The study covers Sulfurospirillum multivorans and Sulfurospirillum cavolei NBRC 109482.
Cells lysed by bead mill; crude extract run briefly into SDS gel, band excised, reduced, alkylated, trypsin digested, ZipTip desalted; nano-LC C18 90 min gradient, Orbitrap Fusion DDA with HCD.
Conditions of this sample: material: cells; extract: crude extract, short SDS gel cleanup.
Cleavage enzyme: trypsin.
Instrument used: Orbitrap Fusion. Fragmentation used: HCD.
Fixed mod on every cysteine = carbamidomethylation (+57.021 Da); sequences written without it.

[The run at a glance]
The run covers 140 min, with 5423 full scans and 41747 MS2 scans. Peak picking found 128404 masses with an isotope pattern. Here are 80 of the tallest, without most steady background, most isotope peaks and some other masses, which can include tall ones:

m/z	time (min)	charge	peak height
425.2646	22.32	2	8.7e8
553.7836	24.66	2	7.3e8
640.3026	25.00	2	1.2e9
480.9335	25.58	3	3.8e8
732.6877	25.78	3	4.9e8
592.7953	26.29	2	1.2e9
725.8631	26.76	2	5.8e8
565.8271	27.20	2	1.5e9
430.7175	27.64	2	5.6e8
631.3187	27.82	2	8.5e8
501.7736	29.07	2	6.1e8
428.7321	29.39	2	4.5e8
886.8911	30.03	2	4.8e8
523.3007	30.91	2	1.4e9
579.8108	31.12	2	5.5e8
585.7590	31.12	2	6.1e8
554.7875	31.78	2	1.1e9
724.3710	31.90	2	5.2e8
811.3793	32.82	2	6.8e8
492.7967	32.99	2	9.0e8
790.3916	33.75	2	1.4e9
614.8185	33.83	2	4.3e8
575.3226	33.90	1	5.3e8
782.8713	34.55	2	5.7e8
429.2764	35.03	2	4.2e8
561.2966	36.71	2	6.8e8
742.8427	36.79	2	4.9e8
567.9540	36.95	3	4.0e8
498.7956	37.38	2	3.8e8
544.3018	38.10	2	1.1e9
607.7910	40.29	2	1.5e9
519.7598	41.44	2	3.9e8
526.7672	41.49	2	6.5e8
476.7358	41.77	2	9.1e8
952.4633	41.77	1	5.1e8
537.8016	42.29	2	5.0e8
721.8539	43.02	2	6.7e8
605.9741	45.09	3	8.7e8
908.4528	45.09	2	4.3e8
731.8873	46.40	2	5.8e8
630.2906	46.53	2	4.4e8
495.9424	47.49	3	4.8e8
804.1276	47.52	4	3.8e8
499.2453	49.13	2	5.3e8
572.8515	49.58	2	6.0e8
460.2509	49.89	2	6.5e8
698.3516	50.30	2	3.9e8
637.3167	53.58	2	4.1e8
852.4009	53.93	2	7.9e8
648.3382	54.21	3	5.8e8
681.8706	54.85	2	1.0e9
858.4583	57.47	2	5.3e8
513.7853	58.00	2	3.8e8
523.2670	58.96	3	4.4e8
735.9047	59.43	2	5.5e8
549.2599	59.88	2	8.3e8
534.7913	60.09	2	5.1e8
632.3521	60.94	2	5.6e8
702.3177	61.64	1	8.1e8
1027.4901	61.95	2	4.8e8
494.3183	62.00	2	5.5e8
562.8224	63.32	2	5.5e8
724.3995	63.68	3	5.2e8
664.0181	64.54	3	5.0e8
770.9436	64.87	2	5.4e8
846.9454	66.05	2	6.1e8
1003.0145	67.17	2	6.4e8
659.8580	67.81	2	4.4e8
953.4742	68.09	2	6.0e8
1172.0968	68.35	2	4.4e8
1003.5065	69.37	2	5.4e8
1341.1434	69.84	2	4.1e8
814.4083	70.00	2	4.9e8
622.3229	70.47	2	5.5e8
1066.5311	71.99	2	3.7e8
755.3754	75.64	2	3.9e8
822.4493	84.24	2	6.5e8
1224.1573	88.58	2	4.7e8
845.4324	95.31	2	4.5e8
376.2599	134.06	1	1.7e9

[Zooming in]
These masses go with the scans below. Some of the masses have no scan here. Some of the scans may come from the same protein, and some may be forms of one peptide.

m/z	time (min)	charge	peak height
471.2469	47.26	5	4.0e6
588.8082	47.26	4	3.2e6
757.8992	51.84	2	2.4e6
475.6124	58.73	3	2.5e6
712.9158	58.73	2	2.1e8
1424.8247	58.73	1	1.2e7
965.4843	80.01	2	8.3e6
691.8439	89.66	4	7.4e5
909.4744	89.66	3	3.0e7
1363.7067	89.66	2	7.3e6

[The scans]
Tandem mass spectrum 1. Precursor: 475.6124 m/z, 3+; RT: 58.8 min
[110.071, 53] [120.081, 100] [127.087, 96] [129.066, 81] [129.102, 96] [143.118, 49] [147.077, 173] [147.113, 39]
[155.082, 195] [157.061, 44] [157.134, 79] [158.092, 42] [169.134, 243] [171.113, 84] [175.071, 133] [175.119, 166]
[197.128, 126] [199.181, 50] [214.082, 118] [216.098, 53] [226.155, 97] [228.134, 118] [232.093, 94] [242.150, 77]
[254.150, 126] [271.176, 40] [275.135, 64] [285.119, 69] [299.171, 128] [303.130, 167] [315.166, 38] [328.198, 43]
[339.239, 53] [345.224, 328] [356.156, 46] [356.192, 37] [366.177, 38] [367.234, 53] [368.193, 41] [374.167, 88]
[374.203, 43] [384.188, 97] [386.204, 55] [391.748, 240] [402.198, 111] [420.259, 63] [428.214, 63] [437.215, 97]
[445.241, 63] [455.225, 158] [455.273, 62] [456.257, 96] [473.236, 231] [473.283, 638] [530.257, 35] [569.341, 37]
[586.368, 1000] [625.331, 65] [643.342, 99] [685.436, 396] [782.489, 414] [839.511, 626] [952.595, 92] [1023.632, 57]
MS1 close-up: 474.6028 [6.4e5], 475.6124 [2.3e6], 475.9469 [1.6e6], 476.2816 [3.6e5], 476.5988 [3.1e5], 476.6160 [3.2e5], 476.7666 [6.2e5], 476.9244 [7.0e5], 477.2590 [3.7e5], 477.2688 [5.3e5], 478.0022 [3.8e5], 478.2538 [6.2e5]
ID: SSGAVAIGPVLQGLR
Reliability: near certain, 99%
Identified fragments:
ion	m/z
y1	175.12
y3	345.22
y4	473.28
y5	586.37
y6	685.44
y7	782.49
y7++	391.75
y8	839.51
y8++	420.26
y9	952.60
y10	1023.63
b2	175.07
b3	232.09
b4	303.13
b5	402.20
b6	473.24
b8	643.34
y1-NH3	158.09
y2-NH3	271.18
y3-NH3	328.20
y4-H2O	455.27
y4-NH3	456.26
y5-NH3	569.34
b2-H2O	157.06
b3-H2O	214.08
b4-H2O	285.12
b5-H2O	384.19
b6-H2O	455.23
b8-H2O	625.33
a2	147.08
a4	275.14
a5	374.20
a6	445.24
int(GP-CO)	127.09
int(GA)	129.07
int(AV-CO)	143.12
int(GP)	155.08
int(PV-CO)	169.13
int(AV)	171.11
int(PV)	197.13
int(SGA)	216.10
int(GAV)	228.13
int(LQ)	242.15
int(GPV)	254.15
int(LQG)	299.17
int(SGAV)	315.17
int(IGPV)	367.23

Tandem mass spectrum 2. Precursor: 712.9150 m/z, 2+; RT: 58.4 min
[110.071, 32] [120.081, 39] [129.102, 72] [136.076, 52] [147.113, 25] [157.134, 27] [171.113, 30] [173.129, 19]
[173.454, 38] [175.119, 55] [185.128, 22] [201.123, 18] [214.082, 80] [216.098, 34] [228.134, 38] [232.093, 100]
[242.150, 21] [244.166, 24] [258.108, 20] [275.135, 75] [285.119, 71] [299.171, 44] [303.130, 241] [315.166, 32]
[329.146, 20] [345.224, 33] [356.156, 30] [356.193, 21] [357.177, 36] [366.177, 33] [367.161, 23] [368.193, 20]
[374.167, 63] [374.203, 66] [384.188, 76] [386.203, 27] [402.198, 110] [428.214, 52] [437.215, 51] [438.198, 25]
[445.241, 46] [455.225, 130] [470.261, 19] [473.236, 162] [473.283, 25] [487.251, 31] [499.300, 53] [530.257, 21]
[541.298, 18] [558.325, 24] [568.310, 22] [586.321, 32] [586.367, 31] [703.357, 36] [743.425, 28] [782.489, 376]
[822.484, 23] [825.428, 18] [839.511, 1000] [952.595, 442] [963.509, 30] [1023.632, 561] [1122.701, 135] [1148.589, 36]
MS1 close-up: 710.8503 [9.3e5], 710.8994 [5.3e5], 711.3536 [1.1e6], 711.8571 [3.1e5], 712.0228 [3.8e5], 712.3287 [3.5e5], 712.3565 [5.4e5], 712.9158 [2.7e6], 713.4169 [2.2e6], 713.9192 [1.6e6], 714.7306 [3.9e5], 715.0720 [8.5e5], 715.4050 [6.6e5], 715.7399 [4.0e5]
Same neutral mass as scan 1, in a different charge state and at about the same time. The peaks in common include scan 1's y1, y3, y4, y5, y7, y8, y9 and y10.
ID: SSGAVAIGPVLQGLR
Reliability: near certain, 99%
Identified fragments:
ion	m/z
y1	175.12
y3	345.22
y4	473.28
y5	586.37
y7	782.49
y8	839.51
y9	952.60
y10	1023.63
y11	1122.70
b3	232.09
b4	303.13
b5	402.20
b6	473.24
b7	586.32
y8-NH3	822.48
b3-H2O	214.08
b4-H2O	285.12
b5-H2O	384.19
b6-H2O	455.23
b7-H2O	568.31
a4	275.14
a5	374.20
a6	445.24
a7	558.33
int(AI-CO)	157.13
int(AV)	171.11
int(AI)	185.13
int(SGA)	216.10
int(GAV)	228.13
int(LQ)	242.15
int(LQG)	299.17
int(SGAV)	315.17

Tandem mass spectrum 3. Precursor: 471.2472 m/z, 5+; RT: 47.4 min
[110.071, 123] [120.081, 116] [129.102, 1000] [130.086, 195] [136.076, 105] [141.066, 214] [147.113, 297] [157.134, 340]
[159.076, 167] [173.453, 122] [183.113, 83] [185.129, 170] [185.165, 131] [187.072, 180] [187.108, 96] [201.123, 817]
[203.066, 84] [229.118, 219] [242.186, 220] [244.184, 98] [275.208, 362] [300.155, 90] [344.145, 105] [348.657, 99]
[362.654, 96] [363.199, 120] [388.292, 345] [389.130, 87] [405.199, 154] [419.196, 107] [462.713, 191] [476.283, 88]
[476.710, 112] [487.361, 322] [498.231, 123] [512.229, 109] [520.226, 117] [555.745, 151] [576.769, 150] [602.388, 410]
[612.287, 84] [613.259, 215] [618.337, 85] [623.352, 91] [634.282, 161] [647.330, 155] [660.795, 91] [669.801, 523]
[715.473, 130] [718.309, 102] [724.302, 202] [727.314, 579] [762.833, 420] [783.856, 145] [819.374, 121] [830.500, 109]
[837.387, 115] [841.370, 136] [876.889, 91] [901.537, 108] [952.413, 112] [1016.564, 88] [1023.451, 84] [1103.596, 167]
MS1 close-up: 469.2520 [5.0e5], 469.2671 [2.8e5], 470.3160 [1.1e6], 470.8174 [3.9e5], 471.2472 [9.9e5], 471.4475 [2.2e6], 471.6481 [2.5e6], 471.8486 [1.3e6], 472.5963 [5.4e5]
ID: IADIDEGREHLSDADLDVLKK
Reliability: near certain, 99%
Identified fragments:
ion	m/z
y1	147.11
y2	275.21
y3	388.29
y4	487.36
y4++	244.18
y5	602.39
y6	715.47
y7	830.50
y8	901.54
y9	1016.56
y10	1103.60
y17+++	647.33
b2	185.13
b3	300.16
b15++	819.37
y1-H2O	129.10
y1-NH3	130.09
a2	157.13
int(DID)	344.15
int(SDAD)	389.13
immonium H	110.07

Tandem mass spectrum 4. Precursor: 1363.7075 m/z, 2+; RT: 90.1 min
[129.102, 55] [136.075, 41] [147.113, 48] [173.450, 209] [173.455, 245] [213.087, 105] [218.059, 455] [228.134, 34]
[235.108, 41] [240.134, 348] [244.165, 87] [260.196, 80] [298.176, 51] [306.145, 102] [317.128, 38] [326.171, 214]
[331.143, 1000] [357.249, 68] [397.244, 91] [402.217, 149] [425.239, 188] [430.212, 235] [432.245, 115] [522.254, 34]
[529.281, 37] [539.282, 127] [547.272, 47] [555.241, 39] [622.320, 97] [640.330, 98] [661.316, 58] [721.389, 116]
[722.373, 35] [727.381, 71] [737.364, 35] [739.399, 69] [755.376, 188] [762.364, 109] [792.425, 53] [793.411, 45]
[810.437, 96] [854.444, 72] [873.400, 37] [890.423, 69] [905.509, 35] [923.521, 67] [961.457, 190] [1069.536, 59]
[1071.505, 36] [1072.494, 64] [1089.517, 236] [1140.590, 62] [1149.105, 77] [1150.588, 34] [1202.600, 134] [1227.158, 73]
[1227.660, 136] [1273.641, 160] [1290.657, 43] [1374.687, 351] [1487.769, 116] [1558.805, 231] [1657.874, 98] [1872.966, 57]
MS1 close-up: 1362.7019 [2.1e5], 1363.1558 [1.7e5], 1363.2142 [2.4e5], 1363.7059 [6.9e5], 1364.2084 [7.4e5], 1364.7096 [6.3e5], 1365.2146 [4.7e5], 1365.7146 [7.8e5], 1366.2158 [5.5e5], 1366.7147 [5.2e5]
ID: GCLVPDIVNTVAITAIQAQTNDGDIK
Reliability: near certain, 99%
Identified fragments:
ion	m/z
y1	147.11
y2	260.20
y4	432.25
y5	547.27
y6	661.32
y7	762.36
y8	890.42
y9	961.46
y10	1089.52
y11	1202.60
y12	1273.64
y13	1374.69
y14	1487.77
y15	1558.81
y16	1657.87
y18	1872.97
y22++	1149.11
b2	218.06
b3	331.14
b4	430.21
b7	755.38
b8	854.44
b10	1069.54
y1-H2O	129.10
y8-NH3	873.40
y10-H2O	1071.51
y10-NH3	1072.49
y22-NH3++	1140.59
b7-H2O	737.36
b11-H2O	1150.59
a4	402.22
a7	727.38
int(PD)	213.09
int(PDI)	326.17
int(LVPD)	425.24
int(PDIVN)	539.28
int(PDIVNT)	640.33

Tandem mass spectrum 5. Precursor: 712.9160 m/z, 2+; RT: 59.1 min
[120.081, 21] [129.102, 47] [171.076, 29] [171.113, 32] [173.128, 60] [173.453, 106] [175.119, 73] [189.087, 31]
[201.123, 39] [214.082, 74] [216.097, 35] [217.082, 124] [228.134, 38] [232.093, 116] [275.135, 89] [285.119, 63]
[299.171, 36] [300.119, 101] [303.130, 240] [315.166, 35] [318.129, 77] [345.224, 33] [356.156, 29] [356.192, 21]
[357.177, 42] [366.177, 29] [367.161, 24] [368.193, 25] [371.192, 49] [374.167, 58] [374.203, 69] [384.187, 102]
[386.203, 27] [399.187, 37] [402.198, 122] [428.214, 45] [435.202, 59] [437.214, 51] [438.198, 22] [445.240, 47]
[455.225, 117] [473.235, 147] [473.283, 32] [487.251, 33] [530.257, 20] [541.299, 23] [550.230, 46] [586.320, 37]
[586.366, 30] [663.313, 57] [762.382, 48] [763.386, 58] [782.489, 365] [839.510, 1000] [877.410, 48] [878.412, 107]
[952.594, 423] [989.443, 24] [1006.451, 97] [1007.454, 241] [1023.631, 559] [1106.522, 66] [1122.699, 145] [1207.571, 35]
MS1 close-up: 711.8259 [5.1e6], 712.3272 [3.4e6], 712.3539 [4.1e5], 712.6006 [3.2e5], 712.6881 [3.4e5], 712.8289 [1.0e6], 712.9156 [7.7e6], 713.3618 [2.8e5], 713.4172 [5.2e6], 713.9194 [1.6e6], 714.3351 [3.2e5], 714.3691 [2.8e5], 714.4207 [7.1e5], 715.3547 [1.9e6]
Same precursor as scan 2. Shared peaks include that scan's y3, y4, y5, y7, y8, y9, y10 and y11.
ID: SSGAVAIGPVLQGLR
Reliability: near certain, 99%
Identified fragments:
ion	m/z
y1	175.12
y3	345.22
y4	473.28
y5	586.37
y7	782.49
y8	839.51
y9	952.59
y10	1023.63
y11	1122.70
b3	232.09
b4	303.13
b5	402.20
b6	473.24
b7	586.32
b3-H2O	214.08
b4-H2O	285.12
b5-H2O	384.19
b6-H2O	455.23
a4	275.14
a5	374.20
a6	445.24
int(AV)	171.11
int(SGA)	216.10
int(GAV)	228.13
int(LQG)	299.17
int(SGAV)	315.17

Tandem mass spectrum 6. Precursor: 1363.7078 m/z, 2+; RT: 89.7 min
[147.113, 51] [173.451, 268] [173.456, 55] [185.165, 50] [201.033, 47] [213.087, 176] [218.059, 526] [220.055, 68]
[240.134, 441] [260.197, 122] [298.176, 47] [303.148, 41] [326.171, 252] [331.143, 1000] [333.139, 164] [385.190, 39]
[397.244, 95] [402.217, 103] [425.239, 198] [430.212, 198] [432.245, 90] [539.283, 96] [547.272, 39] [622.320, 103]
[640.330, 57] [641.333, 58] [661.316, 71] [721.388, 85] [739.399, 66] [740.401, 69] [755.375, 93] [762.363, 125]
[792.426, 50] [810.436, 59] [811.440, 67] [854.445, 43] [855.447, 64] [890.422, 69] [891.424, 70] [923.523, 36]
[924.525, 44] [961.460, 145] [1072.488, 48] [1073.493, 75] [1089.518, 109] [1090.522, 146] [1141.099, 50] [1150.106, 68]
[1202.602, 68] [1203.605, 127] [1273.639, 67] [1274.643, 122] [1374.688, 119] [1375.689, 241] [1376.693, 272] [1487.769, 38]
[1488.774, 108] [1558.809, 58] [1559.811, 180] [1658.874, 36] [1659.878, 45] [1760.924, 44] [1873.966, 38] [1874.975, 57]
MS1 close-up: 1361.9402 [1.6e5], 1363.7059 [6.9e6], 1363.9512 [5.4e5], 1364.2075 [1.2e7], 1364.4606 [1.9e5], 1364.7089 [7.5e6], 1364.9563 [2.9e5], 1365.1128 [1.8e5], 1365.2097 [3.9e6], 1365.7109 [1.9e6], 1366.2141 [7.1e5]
Same precursor as scan 4 and at about the same time. Shared peaks include that scan's y8, y9, y10, y11, y12, y13, y14 and y15.
ID: GCLVPDIVNTVAITAIQAQTNDGDIK
Reliability: near certain, 99%
Identified fragments:
ion	m/z
y1	147.11
y2	260.20
y4	432.25
y5	547.27
y6	661.32
y7	762.36
y8	890.42
y9	961.46
y10	1089.52
y11	1202.60
y12	1273.64
y13	1374.69
y14	1487.77
y15	1558.81
b2	218.06
b3	331.14
b4	430.21
b7	755.38
b8	854.45
y10-NH3	1072.49
a3	303.15
a4	402.22
int(PD)	213.09
int(PDI)	326.17
int(LVPD)	425.24
int(PDIVN)	539.28
int(PDIVNT)	640.33
y8 13C	891.42
y10 13C	1090.52

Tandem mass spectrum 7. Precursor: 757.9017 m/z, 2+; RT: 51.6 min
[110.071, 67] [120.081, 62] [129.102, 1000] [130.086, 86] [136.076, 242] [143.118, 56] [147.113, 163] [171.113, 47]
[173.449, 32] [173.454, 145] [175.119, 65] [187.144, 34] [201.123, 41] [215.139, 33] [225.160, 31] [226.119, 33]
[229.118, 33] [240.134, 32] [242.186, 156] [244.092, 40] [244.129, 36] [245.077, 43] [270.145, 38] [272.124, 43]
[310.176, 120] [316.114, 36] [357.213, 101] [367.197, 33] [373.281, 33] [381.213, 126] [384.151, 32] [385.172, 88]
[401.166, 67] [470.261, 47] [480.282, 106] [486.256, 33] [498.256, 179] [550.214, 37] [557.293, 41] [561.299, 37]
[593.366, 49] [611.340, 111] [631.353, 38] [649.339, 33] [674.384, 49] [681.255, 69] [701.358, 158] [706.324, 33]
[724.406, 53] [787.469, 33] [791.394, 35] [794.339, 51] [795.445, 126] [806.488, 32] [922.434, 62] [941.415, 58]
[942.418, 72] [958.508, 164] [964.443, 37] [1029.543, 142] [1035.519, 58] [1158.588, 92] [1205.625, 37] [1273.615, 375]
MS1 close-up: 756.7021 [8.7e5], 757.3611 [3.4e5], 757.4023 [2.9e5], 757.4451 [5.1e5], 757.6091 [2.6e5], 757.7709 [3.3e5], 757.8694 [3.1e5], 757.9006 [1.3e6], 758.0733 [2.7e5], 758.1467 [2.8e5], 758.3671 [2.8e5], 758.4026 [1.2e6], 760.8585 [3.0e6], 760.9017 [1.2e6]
ID: LKDEAYAMIVAYK
Reliability: near certain, 99%
Identified fragments:
ion	m/z
y1	147.11
y2	310.18
y3	381.21
y4	480.28
y5	593.37
y6	724.41
y7	795.45
y8	958.51
y9	1029.54
y10	1158.59
y11	1273.62
y12++	701.36
b2	242.19
b3	357.21
b4	486.26
b5	557.29
b7	791.39
b8	922.43
b9	1035.52
b11	1205.63
y1-H2O	129.10
y1-NH3	130.09
b2-NH3	225.16
int(VA-CO)	143.12
int(VA)	171.11
int(KD)	244.13
int(DE)	245.08
int(DEA)	316.11
immonium Y	136.08

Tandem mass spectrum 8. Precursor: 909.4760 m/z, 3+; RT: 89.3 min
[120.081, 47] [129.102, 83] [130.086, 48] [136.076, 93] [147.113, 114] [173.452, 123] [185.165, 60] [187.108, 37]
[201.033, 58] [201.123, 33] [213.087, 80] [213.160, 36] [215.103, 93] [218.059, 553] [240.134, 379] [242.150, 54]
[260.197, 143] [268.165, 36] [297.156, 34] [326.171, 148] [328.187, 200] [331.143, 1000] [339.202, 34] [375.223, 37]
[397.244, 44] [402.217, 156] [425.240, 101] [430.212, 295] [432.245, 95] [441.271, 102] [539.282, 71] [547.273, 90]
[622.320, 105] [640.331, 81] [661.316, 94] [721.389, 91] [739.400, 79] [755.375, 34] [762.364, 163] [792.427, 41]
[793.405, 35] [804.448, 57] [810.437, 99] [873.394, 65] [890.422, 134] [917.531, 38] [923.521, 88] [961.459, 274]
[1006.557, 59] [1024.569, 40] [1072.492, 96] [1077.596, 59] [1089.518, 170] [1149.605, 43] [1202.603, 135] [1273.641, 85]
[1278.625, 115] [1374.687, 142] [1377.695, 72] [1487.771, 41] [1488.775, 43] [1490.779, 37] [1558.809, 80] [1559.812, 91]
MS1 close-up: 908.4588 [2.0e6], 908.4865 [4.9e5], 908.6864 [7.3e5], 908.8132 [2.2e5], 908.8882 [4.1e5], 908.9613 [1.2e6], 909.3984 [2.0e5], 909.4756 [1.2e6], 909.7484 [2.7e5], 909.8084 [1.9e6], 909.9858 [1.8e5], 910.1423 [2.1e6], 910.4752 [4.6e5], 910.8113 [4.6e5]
The same neutral mass as scan 6, at another charge and at about the same time. Shared peaks include that scan's y8, y9, y10, y11, y12, y13, y14 and y15.
ID: GCLVPDIVNTVAITAIQAQTNDGDIK
Reliability: near certain, 99%
Identified fragments:
ion	m/z
y1	147.11
y2	260.20
y3	375.22
y4	432.25
y5	547.27
y6	661.32
y7	762.36
y8	890.42
y9	961.46
y10	1089.52
y11	1202.60
y12	1273.64
y13	1374.69
y14	1487.77
y15	1558.81
b2	218.06
b3	331.14
b4	430.21
b7	755.38
y1-H2O	129.10
y1-NH3	130.09
y8-NH3	873.39
y10-NH3	1072.49
a4	402.22
int(LV-CO)	185.17
int(TV)	201.12
int(PD)	213.09
int(LV)	213.16
int(IQ)	242.15
int(PDI)	326.17
int(DIV)	328.19
int(LVPD)	425.24
int(PDIVN)	539.28
int(PDIVNT)	640.33
y14 13C	1488.78
y15 13C	1559.81

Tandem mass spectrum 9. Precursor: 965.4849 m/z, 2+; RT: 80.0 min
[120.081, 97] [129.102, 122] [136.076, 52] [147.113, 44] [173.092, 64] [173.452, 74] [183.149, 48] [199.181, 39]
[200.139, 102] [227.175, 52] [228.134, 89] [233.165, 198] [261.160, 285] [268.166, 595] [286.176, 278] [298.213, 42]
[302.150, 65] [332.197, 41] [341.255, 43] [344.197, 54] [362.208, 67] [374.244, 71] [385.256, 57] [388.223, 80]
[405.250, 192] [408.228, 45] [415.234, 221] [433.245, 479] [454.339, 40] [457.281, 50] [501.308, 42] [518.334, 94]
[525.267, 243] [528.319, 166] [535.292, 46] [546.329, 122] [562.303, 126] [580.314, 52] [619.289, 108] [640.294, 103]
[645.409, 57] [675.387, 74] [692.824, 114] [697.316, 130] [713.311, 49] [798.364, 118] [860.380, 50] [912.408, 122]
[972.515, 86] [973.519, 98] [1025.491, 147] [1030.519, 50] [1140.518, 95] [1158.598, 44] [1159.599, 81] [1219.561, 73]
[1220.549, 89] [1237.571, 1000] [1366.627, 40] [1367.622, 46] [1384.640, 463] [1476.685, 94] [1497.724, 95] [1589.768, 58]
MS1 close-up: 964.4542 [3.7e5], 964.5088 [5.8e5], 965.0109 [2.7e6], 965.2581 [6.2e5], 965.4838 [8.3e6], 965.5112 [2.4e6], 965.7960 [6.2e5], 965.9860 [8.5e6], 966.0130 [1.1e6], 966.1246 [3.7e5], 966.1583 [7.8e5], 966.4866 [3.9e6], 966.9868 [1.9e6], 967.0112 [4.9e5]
ID: ATIFIFPDLNTGN[+0.9840]NTYK
Reliability: near certain, 98%
Identified fragments:
ion	m/z
y1	147.11
y4	525.27
y5	640.29
y6	697.32
y7	798.36
y8	912.41
y9	1025.49
y10	1140.52
y11	1237.57
y11++	619.29
y12	1384.64
y12++	692.82
y13	1497.72
b2	173.09
b3	286.18
b4	433.25
b5	546.33
y1-H2O	129.10
y11-H2O	1219.56
y11-NH3	1220.55
y12-H2O	1366.63
y12-NH3	1367.62
b3-H2O	268.17
b4-H2O	415.23
b5-H2O	528.32
b6-H2O	675.39
a4	405.25
a5	518.33
int(LN-CO)	200.14
int(LN)	228.13
int(IF-CO)	233.17
int(IF)	261.16
int(TIF-H2O)	344.20
int(TIF)	362.21
int(IFI)	374.24
int(FIF)	408.23
immonium F	120.08
immonium Y	136.08

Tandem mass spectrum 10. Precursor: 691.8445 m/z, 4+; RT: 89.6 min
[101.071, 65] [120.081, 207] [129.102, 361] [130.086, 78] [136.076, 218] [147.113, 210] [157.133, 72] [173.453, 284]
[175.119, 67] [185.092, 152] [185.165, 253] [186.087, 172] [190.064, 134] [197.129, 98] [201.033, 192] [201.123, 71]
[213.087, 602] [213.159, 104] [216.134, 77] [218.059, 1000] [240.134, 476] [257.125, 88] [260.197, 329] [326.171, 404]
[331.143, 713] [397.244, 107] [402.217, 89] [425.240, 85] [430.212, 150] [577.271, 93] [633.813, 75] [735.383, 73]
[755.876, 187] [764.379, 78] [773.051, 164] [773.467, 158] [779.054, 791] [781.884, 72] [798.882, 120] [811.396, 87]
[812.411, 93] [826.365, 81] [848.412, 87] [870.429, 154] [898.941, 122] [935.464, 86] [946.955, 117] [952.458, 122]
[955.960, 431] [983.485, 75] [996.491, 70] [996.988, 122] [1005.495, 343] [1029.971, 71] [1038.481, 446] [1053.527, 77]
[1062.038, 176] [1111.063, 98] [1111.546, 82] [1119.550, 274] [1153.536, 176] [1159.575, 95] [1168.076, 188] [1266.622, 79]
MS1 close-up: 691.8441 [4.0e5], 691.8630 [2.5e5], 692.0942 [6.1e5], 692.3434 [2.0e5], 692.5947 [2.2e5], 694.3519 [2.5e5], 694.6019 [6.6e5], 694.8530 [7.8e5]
ID: GCLVPDIVNTVAITAIQAQTNDGDIK plus a calcium ion in place of two protons (+37.947 Da), site not determined
Reliability: toss-up, 40%
Identified fragments:
ion	m/z
y1	147.11
y2	260.20
y15++	798.88
y16++	848.41
y17++	898.94
y18++	955.96
y19++	1005.50
y20++	1062.04
y21++	1119.55
y22++	1168.08
b2	218.06
b3	331.14
b4	430.21
y1-H2O	129.10
y1-NH3	130.09
y18-H2O++	946.96
y19-H2O++	996.49
y19-NH3++	996.99
y20-NH3++	1053.53
a2	190.06
a4	402.22
int(PDI)	326.17
int(LVPD)	425.24
immonium Q	101.07

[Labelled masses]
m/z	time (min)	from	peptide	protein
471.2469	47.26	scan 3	IADIDEGREHLSDADLDVLKK	DUF465 domain-containing protein (A0AA86AMQ7)
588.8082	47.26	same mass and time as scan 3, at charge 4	IADIDEGREHLSDADLDVLKK	DUF465 domain-containing protein (A0AA86AMQ7)
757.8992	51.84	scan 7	LKDEAYAMIVAYK	DUF465 domain-containing protein (A0AA86AMQ7)
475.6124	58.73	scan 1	SSGAVAIGPVLQGLR	pta
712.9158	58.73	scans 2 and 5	SSGAVAIGPVLQGLR	pta
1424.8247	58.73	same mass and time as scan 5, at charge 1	SSGAVAIGPVLQGLR	pta
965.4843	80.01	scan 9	ATIFIFPDLNTGN[+0.9840]NTYK	pta
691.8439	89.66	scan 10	GCLVPDIVNTVAITAIQAQTNDGDIK with a calcium ion in place of two protons (+37.947 Da) (unlocalised) (only a guess)	pta, if the peptide is right
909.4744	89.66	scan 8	GCLVPDIVNTVAITAIQAQTNDGDIK	pta
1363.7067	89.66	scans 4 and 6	GCLVPDIVNTVAITAIQAQTNDGDIK	pta

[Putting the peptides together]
- Scans 1, 2, 4, 5, 6, 8 and 9: 3 peptides of Phosphate acetyltransferase (pta, A0AA86DY27). These scans cover residues 633-649, 654-668 and 677-702 of its 702 residues. Scan 10 may belong here too.
- Scans 3 and 7: 2 peptides of DUF465 domain-containing protein (SMUL_2248, A0AA86AMQ7). These scans cover residues 33-53 and 58-70 of its 75 residues.